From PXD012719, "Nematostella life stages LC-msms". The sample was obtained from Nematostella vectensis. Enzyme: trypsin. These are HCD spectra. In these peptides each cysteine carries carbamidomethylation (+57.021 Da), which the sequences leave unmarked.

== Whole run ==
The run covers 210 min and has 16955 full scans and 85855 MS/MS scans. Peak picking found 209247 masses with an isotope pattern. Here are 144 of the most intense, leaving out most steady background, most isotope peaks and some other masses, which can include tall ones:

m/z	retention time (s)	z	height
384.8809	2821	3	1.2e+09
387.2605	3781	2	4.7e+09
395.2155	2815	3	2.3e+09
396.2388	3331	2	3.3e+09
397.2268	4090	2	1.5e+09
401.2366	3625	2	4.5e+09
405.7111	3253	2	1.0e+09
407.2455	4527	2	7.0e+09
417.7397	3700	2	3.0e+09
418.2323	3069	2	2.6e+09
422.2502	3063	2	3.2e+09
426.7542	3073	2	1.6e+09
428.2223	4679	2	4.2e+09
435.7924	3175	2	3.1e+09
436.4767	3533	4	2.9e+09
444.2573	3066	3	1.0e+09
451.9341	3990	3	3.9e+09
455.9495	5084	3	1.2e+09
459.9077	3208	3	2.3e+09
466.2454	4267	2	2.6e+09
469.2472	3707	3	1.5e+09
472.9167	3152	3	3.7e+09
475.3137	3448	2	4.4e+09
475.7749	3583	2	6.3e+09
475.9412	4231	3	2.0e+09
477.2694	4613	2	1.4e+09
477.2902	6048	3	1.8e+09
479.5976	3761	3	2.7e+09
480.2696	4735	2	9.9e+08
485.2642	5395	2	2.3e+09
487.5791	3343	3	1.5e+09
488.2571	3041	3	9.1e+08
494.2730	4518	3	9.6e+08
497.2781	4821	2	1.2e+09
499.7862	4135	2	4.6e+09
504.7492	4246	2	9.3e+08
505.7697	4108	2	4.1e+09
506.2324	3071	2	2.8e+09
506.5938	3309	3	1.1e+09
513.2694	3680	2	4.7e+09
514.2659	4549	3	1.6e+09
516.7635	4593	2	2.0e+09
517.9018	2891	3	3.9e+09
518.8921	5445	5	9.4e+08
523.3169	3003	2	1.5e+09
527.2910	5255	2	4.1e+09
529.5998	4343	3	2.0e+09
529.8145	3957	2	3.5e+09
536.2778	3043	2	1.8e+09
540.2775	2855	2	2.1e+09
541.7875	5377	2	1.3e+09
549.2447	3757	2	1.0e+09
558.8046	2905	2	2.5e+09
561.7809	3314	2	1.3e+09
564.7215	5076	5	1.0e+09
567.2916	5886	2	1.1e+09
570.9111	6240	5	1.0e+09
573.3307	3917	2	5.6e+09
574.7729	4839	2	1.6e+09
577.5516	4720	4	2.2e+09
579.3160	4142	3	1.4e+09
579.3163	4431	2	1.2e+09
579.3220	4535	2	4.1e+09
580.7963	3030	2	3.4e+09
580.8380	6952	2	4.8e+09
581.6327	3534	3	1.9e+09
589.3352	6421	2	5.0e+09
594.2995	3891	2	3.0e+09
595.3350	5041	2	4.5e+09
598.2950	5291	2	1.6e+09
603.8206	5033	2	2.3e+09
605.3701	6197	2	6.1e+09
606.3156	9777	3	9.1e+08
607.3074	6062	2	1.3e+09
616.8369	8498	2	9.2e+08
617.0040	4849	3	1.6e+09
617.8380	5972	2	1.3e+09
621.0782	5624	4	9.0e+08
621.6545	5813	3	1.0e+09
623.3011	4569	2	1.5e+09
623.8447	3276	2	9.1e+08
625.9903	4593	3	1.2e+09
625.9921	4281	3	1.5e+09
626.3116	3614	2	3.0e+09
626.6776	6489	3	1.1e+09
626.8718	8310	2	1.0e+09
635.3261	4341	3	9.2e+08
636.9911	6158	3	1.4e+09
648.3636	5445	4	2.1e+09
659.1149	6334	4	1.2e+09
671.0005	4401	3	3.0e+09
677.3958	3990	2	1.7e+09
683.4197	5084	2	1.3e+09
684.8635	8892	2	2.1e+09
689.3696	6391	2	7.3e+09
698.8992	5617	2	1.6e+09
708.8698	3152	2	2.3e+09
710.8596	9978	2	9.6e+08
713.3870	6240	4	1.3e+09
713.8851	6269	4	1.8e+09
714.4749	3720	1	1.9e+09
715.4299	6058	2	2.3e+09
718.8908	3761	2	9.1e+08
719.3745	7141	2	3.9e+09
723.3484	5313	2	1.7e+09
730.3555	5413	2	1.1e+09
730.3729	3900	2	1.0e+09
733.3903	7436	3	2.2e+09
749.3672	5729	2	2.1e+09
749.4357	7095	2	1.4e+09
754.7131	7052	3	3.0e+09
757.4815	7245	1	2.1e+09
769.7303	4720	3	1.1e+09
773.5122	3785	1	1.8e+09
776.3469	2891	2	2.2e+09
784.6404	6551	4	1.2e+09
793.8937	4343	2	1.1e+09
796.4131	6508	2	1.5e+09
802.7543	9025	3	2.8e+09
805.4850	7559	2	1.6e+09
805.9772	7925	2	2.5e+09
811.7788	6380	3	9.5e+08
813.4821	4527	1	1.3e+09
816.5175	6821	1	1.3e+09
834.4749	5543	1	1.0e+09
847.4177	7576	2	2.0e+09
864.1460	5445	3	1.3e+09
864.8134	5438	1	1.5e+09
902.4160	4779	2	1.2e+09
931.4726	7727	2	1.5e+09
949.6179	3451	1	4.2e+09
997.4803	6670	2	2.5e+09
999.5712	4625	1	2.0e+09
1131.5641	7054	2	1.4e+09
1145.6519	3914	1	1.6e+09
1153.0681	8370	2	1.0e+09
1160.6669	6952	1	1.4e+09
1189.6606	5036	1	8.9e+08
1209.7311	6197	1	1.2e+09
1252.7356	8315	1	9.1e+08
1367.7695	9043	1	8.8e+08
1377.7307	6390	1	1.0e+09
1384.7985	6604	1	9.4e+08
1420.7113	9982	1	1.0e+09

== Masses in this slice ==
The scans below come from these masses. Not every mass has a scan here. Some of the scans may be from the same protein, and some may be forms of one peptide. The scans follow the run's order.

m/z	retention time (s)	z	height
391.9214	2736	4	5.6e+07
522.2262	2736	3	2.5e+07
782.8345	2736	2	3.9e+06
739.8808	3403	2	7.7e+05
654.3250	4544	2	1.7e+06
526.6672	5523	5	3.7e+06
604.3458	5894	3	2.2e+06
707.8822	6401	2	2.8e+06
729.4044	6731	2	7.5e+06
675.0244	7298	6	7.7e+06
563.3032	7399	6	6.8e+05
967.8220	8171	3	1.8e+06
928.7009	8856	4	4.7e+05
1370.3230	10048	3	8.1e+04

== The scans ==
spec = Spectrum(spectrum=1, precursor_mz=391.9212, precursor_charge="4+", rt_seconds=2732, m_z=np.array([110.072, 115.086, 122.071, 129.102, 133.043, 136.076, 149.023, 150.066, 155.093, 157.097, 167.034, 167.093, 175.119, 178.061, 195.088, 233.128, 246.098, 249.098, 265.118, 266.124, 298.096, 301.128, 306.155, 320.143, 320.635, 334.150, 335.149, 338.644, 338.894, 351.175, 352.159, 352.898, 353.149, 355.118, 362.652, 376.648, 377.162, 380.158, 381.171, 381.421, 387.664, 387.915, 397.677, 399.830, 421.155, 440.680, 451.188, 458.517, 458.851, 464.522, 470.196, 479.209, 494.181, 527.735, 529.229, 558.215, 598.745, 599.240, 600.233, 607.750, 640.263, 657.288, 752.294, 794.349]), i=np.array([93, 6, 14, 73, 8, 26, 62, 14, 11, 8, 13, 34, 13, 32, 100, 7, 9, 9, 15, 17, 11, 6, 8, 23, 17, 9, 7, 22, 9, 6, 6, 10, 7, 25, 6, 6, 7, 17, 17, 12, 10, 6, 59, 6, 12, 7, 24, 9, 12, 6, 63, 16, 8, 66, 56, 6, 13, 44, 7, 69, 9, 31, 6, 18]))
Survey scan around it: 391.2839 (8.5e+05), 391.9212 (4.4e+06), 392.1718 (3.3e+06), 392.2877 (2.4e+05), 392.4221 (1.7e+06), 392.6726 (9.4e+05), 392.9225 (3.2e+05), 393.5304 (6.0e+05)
Ions assigned: 175.119 = y1 +R | 335.149 = y2 +C | 529.229 = y4 +HG | 265.118 = y4^2 | 657.288 = y5 +Q | 794.349 = y6 +H | 397.677 = y6^2 | 479.209 = y7^2 +Y | 527.735 = y8^2 +P | 352.159 = y8^3 | 607.750 = y9^2 +C | 451.188 = y10^3 +H | 338.644 = y10^4 | 470.196 = y11^3 +G | 352.898 = y11^4 | 157.097 = b1 +(carb)-L | 351.175 = b3 +GH | 640.263 = y5-17 | 320.635 = y5-17^2 | 599.240 = y9-17^2 | 377.162 = b6-18^2 | 129.102 = a1 | 387.664 = prec-17^4 | 167.093 = internal GH-28 | 195.088 = internal GH | 266.124 = internal HQ | 298.096 = internal HC | 301.128 = internal YH | 355.118 = internal GHC | 421.155 = internal CPY | 558.215 = internal HCPY | 110.072 = imm(H) | 133.043 = imm(C(cam)) | 136.076 = imm(Y) | 338.894 = y10^4 isotope | 353.149 = y11^4 isotope | 387.915 = prec-17^4 isotope
Suggested sequence: (carb)-LGHCPYHQHGCR (80%)
From: Uncharacterized protein (NEMVEDRAFT_v1g248489, A7T1D0), if the peptide is right

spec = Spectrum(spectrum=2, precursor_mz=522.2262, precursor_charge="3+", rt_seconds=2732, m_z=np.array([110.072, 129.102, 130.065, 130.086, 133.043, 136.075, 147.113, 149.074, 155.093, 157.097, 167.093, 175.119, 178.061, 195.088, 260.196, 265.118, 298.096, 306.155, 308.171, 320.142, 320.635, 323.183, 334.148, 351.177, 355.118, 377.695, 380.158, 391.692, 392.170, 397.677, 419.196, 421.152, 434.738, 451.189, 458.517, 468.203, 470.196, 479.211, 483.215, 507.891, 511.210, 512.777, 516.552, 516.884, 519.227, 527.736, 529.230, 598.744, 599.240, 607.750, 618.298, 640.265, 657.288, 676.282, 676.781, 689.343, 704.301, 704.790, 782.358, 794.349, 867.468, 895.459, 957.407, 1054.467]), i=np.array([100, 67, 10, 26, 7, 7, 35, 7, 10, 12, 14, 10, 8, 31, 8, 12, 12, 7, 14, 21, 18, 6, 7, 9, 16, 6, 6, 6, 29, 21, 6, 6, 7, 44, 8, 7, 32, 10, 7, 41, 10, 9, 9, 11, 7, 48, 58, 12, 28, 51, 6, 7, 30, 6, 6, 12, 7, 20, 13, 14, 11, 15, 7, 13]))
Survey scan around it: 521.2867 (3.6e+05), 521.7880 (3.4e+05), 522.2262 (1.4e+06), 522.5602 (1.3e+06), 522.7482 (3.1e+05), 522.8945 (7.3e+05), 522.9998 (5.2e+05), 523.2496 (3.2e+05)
Ions assigned: 175.119 = y1 +R | 392.170 = y3 +GC | 529.230 = y4 +H | 265.118 = y4^2 | 657.288 = y5 +Q | 794.349 = y6 +H | 397.677 = y6^2 | 957.407 = y7 +Y | 479.211 = y7^2 | 1054.467 = y8 +P | 527.736 = y8^2 | 607.750 = y9^2 +C | 676.282 = y10^2 +H | 451.189 = y10^3 | 704.790 = y11^2 +G | 470.196 = y11^3 | 157.097 = b1 +(carb)-L | 351.177 = b3 +GH | 511.210 = b4 +C | 640.265 = y5-17 | 320.635 = y5-17^2 | 519.227 = y8-17^2 | 599.240 = y9-17^2 | 129.102 = a1 | 323.183 = a3 | 483.215 = a4 | 516.552 = prec-17^3 | 167.093 = internal GH-28 | 195.088 = internal GH | 298.096 = internal HC | 355.118 = internal GHC | 421.152 = internal CPY | 110.072 = imm(H) | 133.043 = imm(C(cam)) | 136.075 = imm(Y) | 516.884 = prec-17^3 isotope | 676.781 = y10^2 isotope
Suggested sequence: (carb)-LGHCPYHQHGCR (85%)
From: Uncharacterized protein (NEMVEDRAFT_v1g248489, A7T1D0)

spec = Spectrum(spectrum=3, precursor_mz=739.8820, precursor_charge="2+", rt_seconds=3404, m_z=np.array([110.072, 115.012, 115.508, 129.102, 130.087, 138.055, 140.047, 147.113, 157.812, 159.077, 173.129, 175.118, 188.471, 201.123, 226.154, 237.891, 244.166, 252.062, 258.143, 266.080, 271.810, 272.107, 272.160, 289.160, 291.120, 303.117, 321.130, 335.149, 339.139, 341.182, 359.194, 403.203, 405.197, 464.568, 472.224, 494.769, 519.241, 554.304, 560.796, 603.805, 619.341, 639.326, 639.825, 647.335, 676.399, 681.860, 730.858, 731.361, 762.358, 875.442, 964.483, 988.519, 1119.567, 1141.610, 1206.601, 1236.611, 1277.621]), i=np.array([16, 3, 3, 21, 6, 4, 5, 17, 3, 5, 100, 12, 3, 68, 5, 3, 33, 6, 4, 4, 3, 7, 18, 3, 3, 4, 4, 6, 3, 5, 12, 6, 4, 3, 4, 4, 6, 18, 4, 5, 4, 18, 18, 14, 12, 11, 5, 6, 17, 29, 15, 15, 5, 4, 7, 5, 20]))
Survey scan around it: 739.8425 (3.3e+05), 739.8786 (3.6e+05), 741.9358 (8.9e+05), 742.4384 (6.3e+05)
Ions assigned: 147.113 = y1 +K | 405.197 = y3 +EE | 519.241 = y4 +N | 647.335 = y5 +K | 762.358 = y6 +D | 875.442 = y7 +I | 988.519 = y8 +I | 494.769 = y8^2 | 1119.567 = y9 +M | 1206.601 = y10 +S | 603.805 = y10^2 | 1277.621 = y11 +A | 639.326 = y11^2 | 201.123 = b2 +TV | 272.160 = b3 +A | 359.194 = b4 +S | 129.102 = y1-18 | 130.087 = y1-17 | 258.143 = y2-18 | 341.182 = b4-18 | 472.224 = b5-18 | 173.129 = a2 | 244.166 = a3 | 730.858 = prec-17^2 | 159.077 = internal AS | 403.203 = internal ASMI | 639.825 = y11^2 isotope | 731.361 = prec-17^2 isotope
Suggested sequence: TVASMIIDKNEEK at M+1 (99%)
From: SRP54-type proteins GTP-binding domain-containing protein (NEMVEDRAFT_v1g90575, A7RR36)

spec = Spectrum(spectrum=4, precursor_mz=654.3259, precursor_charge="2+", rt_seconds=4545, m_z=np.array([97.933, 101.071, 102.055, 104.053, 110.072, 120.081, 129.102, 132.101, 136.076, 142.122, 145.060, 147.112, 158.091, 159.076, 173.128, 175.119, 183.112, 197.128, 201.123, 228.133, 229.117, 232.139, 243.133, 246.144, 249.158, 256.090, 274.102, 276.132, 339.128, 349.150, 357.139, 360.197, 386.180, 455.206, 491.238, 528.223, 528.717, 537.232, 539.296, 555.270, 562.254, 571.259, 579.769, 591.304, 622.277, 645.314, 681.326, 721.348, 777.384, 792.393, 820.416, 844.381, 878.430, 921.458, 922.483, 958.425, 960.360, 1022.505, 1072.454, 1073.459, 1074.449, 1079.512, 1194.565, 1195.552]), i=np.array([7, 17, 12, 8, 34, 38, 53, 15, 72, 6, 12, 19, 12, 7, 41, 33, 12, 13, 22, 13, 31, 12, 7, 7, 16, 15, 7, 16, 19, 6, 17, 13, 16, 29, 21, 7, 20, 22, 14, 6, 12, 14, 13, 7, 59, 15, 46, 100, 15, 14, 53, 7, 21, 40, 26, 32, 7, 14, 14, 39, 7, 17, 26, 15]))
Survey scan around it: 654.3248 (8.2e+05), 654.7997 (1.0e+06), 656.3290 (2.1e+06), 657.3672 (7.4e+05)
Ions assigned: 175.119 = y1 +R | 232.139 = y2 +G | 360.197 = y3 +Q | 491.238 = y4 +M | 622.277 = y5 +M | 721.348 = y6 +V | 820.416 = y7 +V | 921.458 = y8 +T | 1022.505 = y9 +T | 1079.512 = y10 +G | 1194.565 = y11 +N(deam) | 229.117 = b2 +LN(deam) | 158.091 = y1-17 | 201.123 = a2 | 645.314 = prec-18^2 | 256.090 = internal N(deam)GT-18 | 274.102 = internal N(deam)GT | 101.071 = imm(Q) | 104.053 = imm(M)
Suggested sequence: LN(deam)GTTVVMMQGR (99%)
From: Purine nucleoside phosphorylase (NEMVEDRAFT_v1g207799, A7S700)

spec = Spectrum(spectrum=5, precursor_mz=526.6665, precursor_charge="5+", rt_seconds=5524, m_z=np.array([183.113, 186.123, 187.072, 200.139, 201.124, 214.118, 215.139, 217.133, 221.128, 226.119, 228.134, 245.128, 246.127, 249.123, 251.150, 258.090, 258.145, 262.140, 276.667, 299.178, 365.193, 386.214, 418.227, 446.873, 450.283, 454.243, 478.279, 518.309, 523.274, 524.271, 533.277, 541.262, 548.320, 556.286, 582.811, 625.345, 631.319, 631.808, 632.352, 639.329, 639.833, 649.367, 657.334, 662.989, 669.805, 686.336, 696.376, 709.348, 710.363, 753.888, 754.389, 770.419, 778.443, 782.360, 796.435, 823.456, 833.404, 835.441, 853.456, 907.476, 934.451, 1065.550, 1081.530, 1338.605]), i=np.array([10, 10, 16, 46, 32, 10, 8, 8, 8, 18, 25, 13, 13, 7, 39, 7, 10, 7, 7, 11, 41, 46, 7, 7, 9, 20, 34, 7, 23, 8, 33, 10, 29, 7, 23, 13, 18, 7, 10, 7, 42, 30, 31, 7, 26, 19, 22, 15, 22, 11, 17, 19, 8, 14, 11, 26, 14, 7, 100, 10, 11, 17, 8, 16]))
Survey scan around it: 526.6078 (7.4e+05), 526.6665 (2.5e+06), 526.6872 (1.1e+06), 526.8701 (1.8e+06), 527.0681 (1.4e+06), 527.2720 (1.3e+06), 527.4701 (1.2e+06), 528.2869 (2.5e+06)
Ions assigned: 386.214 = y3 +PNR | 523.274 = y4 +H | 262.140 = y4^2 | 686.336 = y5 +Y | 833.404 = y6 +F | 934.451 = y7 +T | 1081.530 = y8 +F | 541.262 = y8^2 | 1338.605 = y10 +PC | 669.805 = y10^2 | 446.873 = y10^3 | 782.360 = y12^2 +PQ | 251.150 = b2 +LH | 365.193 = b3 +N | 478.279 = b4 +I | 625.345 = b5 +F | 754.389 = b6 +E | 450.283 = a4
Suggested sequence: LHNIFELAKPQPCFTFYHPNR (99%)
From: Protein arginine N-methyltransferase (NEMVEDRAFT_v1g166119, A7S3Y9)

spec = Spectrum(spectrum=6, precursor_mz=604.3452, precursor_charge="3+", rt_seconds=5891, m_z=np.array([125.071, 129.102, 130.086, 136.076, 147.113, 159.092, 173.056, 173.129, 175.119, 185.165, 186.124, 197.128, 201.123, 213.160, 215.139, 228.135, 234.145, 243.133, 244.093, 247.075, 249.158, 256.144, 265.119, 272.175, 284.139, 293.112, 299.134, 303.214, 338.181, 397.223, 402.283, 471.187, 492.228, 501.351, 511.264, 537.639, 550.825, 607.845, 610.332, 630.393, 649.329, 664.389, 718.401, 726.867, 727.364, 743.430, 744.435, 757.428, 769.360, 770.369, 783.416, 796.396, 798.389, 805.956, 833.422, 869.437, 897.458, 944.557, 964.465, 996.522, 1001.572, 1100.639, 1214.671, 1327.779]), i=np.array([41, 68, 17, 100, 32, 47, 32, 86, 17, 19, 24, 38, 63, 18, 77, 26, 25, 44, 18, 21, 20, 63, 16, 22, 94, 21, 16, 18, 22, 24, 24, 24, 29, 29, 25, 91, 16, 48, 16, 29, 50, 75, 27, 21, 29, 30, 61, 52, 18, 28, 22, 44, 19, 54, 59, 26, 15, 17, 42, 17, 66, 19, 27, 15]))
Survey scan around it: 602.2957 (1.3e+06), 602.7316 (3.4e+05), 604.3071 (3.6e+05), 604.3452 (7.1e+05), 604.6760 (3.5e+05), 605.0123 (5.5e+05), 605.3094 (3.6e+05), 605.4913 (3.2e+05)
Ions assigned: 147.113 = y1 +K | 303.214 = y2 +R | 402.283 = y3 +V | 501.351 = y4 +V | 630.393 = y5 +E | 744.435 = y6 +N | 944.557 = y8 +SL | 1001.572 = y9 +G | 1100.639 = y10 +V | 550.825 = y10^2 | 607.845 = y11^2 +N | 1327.779 = y12 +I | 664.389 = y12^2 | 757.428 = y13^2 +W | 805.956 = y14^2 +P | 537.639 = y14^3 | 201.123 = b2 +IS | 129.102 = y1-18 | 130.086 = y1-17 | 173.129 = a2 | 397.223 = internal PWI | 511.264 = internal PWIN | 610.332 = internal PWINV | 159.092 = imm(W)
Suggested sequence: ISPWINVGSLNEVVRK (99%)
From: Protein arginine N-methyltransferase (NEMVEDRAFT_v1g166119, A7S3Y9)

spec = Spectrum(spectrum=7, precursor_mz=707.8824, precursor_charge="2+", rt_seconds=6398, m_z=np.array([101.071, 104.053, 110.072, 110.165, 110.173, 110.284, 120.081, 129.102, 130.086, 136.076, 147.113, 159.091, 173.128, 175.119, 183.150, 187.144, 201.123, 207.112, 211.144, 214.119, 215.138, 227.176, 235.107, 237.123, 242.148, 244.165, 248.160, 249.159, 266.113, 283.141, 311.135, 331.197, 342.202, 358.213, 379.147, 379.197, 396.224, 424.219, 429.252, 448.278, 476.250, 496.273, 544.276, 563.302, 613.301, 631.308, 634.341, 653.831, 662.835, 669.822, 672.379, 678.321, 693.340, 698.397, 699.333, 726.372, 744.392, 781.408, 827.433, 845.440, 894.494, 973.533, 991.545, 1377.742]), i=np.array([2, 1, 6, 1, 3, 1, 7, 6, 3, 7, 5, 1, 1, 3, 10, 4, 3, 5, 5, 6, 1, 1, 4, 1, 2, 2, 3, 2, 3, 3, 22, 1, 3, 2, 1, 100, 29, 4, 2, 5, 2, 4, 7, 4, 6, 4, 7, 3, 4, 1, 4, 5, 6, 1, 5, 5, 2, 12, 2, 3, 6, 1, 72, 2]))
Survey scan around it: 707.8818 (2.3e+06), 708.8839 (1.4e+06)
Ions assigned: 147.113 = y1 +K | 248.160 = y2 +T | 448.278 = y4 +SI | 563.302 = y5 +D | 634.341 = y6 +A | 781.408 = y7 +F | 894.494 = y8 +I | 991.545 = y9 +P | 496.273 = y9^2 | 214.119 = b2 +VN | 311.135 = b3 +N(-nh3) | 424.219 = b4 +I | 129.102 = y1-18 | 130.086 = y1-17 | 973.533 = y9-18 | 283.141 = a3 | 396.224 = a4 | 358.213 = internal PIF | 429.252 = internal PIFA | 544.276 = internal PIFAD | 631.308 = internal PIFADS | 120.081 = imm(F)
Suggested sequence: VNN(-nh3)IPIFADSITK (75%)
From: Uncharacterized protein (NEMVEDRAFT_v1g248489, A7T1D0), if the peptide is right

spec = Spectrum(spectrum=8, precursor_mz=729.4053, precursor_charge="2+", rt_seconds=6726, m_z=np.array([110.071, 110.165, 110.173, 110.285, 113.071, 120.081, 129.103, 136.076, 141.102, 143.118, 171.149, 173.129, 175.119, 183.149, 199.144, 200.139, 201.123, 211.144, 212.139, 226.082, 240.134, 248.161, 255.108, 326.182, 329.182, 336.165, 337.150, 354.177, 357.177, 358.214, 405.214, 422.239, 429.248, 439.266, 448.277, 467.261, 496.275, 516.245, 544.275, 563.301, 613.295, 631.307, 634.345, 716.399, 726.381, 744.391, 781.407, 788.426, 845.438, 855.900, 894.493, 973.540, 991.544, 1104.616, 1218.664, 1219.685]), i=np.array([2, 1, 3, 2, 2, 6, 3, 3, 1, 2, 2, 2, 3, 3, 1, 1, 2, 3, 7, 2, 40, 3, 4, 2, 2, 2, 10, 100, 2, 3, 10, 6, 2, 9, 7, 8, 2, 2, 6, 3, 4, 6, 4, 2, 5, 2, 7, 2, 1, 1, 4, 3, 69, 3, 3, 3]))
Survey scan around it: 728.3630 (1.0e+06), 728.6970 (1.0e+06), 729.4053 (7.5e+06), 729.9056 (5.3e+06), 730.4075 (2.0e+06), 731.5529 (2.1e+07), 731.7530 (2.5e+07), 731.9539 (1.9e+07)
Ions assigned: 248.161 = y2 +TK | 448.277 = y4 +SI | 563.301 = y5 +D | 634.345 = y6 +A | 781.407 = y7 +F | 894.493 = y8 +I | 991.544 = y9 +P | 496.275 = y9^2 | 1218.664 = y11 +NI | 240.134 = b2 +(+26)-VN | 354.177 = b3 +N | 467.261 = b4 +I | 129.103 = y1-18 | 973.540 = y9-18 | 336.165 = b3-18 | 337.150 = b3-17 | 212.139 = a2 | 326.182 = a3 | 439.266 = a4 | 173.129 = internal SI-28 | 183.149 = internal IP-28 | 201.123 = internal SI | 211.144 = internal IP | 358.214 = internal PIF | 429.248 = internal PIFA | 544.275 = internal PIFAD | 631.307 = internal PIFADS | 120.081 = imm(F)
Suggested sequence: (+26)-VNNIPIFADSITK (80%)
From: Uncharacterized protein (NEMVEDRAFT_v1g248489, A7T1D0), if the peptide is right

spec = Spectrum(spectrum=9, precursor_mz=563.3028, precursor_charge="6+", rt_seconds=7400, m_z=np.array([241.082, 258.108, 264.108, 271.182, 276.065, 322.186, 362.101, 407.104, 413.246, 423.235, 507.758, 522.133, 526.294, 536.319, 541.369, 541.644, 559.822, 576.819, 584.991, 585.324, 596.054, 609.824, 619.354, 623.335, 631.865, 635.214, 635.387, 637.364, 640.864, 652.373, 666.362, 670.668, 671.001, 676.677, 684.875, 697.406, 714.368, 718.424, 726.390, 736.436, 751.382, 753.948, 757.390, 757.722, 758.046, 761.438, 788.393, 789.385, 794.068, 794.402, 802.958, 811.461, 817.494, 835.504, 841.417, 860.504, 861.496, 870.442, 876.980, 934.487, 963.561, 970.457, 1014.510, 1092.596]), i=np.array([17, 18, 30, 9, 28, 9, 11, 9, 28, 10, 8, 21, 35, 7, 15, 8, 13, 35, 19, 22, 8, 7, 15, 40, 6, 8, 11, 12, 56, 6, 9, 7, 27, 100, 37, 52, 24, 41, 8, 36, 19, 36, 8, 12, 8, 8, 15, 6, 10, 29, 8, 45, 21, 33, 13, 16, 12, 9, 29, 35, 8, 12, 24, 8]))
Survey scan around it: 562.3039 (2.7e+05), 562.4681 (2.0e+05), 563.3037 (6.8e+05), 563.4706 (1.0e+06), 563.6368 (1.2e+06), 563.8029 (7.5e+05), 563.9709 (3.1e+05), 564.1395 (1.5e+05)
Ions assigned: none
Suggested sequence: no peptide assigned

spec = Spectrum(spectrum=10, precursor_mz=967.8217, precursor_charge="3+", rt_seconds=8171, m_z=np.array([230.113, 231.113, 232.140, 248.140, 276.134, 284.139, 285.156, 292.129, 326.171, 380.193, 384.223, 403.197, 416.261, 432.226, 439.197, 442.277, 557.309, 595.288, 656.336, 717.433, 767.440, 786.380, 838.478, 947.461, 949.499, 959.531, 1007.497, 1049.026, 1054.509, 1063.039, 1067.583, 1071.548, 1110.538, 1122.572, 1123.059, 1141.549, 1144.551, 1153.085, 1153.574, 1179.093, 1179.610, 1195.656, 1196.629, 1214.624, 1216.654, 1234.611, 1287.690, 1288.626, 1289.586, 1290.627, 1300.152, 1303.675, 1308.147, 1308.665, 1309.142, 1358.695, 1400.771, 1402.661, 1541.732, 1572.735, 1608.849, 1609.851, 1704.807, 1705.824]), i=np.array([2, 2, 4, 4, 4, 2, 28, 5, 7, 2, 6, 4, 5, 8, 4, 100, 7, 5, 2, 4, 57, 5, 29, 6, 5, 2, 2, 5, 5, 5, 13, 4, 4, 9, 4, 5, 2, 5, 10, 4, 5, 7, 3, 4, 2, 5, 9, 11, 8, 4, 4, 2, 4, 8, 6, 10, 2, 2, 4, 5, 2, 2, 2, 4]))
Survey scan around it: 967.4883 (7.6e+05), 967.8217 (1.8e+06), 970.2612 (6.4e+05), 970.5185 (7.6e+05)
Ions assigned: 232.140 = y2 +GR | 442.277 = y4 +PL | 557.309 = y5 +D | 767.440 = y7 +PL | 384.223 = y7^2 | 838.478 = y8 +A | 1067.583 = y10 +TQ | 1358.695 = y12 +YQ | 1608.849 = y14 +HL | 1071.548 = y18^2 | 1153.085 = y19^2 +Y | 1234.611 = y20^2 +Y | 1308.147 = y21^2 +F | 285.156 = b3 +GVQ | 432.226 = b4 +F | 595.288 = b5 +Y | 1541.732 = b12 | 1704.807 = b13 +Y | 949.499 = y9-17 | 1063.039 = y18-17^2 | 1144.551 = b9-18 | 230.113 = internal QT | 248.140 = internal QF-28 | 276.134 = internal QF | 292.129 = internal YQ | 326.171 = internal PLD | 380.193 = internal LEH | 439.197 = internal QFY | 1609.851 = y14 isotope | 1705.824 = b13 isotope
Suggested sequence: GVQFYYQYLEHLYQTQAPLDPLGR at M+2 (99%)
From: Protein arginine N-methyltransferase (NEMVEDRAFT_v1g166119, A7S3Y9)

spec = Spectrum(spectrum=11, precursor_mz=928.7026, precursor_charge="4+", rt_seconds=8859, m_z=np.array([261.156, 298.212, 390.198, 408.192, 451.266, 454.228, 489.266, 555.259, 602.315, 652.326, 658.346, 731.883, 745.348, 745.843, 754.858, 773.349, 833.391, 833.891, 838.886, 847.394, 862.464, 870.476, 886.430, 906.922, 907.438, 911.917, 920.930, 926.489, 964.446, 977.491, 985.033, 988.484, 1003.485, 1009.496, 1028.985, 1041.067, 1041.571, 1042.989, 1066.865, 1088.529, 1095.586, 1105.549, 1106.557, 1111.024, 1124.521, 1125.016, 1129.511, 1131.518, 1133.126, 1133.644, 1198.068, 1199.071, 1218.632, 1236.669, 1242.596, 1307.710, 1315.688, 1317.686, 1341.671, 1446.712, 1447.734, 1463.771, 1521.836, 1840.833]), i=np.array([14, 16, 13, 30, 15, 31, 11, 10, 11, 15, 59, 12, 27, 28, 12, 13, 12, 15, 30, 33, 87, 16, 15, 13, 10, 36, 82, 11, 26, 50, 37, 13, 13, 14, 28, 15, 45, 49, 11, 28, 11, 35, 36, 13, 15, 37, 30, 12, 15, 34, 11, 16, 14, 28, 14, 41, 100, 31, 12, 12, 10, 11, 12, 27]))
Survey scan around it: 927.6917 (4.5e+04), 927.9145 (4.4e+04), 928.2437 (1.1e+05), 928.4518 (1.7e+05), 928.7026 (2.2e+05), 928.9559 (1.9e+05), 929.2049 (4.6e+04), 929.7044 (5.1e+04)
Ions assigned: 261.156 = y3 +GGK | 390.198 = y4 +E | 489.266 = y5 +V | 652.326 = y6 +Y | 862.464 = y8 +PL | 977.491 = y9 +D | 1105.549 = y10 +Q | 1218.632 = y11 +I | 1315.688 = y12 +P | 658.346 = y12^2 | 731.883 = y13^2 +F | 451.266 = b4 | 988.484 = b9 | 847.394 = b15^2 | 1840.833 = b16 +F | 920.930 = b16^2 | 1042.989 = b18^2 +PF | 1124.521 = b19^2 +Y | 1198.068 = b20^2 +F | 1088.529 = y10-17 | 745.348 = b14-18^2 | 911.917 = b16-18^2 | 408.192 = internal PFY | 454.228 = internal PIQD | 555.259 = internal FPFY | 602.315 = internal PLYVE | 1106.557 = y10 isotope | 1125.016 = b19^2 isotope
Suggested sequence: ISIHPDTHSPGMFSWFPFYFPIQDPLYVEGGK at M+2 (90%)
From: Protein arginine N-methyltransferase (NEMVEDRAFT_v1g166119, A7S3Y9)

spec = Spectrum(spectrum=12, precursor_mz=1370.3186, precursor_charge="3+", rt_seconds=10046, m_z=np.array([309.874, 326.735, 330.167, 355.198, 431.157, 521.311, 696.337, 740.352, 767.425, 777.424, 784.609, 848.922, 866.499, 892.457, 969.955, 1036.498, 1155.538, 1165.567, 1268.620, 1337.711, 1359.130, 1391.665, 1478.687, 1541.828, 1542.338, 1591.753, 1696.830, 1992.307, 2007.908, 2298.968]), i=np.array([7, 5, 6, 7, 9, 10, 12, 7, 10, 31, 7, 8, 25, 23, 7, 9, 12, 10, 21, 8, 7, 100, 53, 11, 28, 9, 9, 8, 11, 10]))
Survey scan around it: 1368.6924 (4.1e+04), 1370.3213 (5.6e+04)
Ions assigned: 521.311 = y4 | 777.424 = y7 +GAQ | 892.457 = y8 +D | 1165.567 = y10 +CL | 1391.665 = y12 +PE | 696.337 = y12^2 | 1478.687 = y13 +S | 1591.753 = y14 +L | 2007.908 = y18 | 431.157 = b3 +EWD | 1155.538 = b10 | 1268.620 = b11 +L | 1696.830 = b15 | 848.922 = b15^2 | 1359.130 = b25^2 | 330.167 = internal SEL | 355.198 = internal PEK
Suggested sequence: EWDAPEKADILVSELLGSFGDN(deam)ELSPECLDGAQNFLK at M+1 (75%) or EWDAPEKADILVSELLGSFGDNELSPECLDGAQNFLK at M+2 (15%)
Deamidation and a 13C precursor both add about 1 Da.
From: Protein arginine N-methyltransferase (NEMVEDRAFT_v1g166119, A7S3Y9)

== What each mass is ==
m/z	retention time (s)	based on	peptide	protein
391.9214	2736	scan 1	(carb)-LGHCPYHQHGCR (uncertain)	Uncharacterized protein (A7T1D0), if the peptide is right
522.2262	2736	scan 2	(carb)-LGHCPYHQHGCR	Uncharacterized protein (A7T1D0)
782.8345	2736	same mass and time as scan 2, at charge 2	(carb)-LGHCPYHQHGCR	Uncharacterized protein (A7T1D0)
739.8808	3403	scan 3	TVASMIIDKNEEK at M+1	SRP54-type proteins GTP-binding domain-containing protein (A7RR36)
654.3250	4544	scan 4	LN(deam)GTTVVMMQGR	Purine nucleoside phosphorylase (A7S700)
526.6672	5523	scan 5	LHNIFELAKPQPCFTFYHPNR	Protein arginine N-methyltransferase (A7S3Y9)
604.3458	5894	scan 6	ISPWINVGSLNEVVRK	Protein arginine N-methyltransferase (A7S3Y9)
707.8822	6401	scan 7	VNN(-nh3)IPIFADSITK (uncertain)	Uncharacterized protein (A7T1D0), if the peptide is right
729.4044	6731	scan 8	(+26)-VNNIPIFADSITK (uncertain)	Uncharacterized protein (A7T1D0), if the peptide is right
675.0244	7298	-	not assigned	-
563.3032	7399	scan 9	not assigned	-
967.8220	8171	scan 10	GVQFYYQYLEHLYQTQAPLDPLGR at M+2	Protein arginine N-methyltransferase (A7S3Y9)
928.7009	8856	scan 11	ISIHPDTHSPGMFSWFPFYFPIQDPLYVEGGK at M+2	Protein arginine N-methyltransferase (A7S3Y9)
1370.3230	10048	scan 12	EWDAPEKADILVSELLGSFGDN(deam)ELSPECLDGAQNFLK at M+1 (uncertain)	Protein arginine N-methyltransferase (A7S3Y9)

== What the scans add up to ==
- Scans 5, 6, 10, 11 and 12: 5 peptides of Protein arginine N-methyltransferase (NEMVEDRAFT_v1g166119, A7S3Y9). These scans cover residues 78-93, 214-237, 360-396, 445-465 and 503-534 of its 575 residues.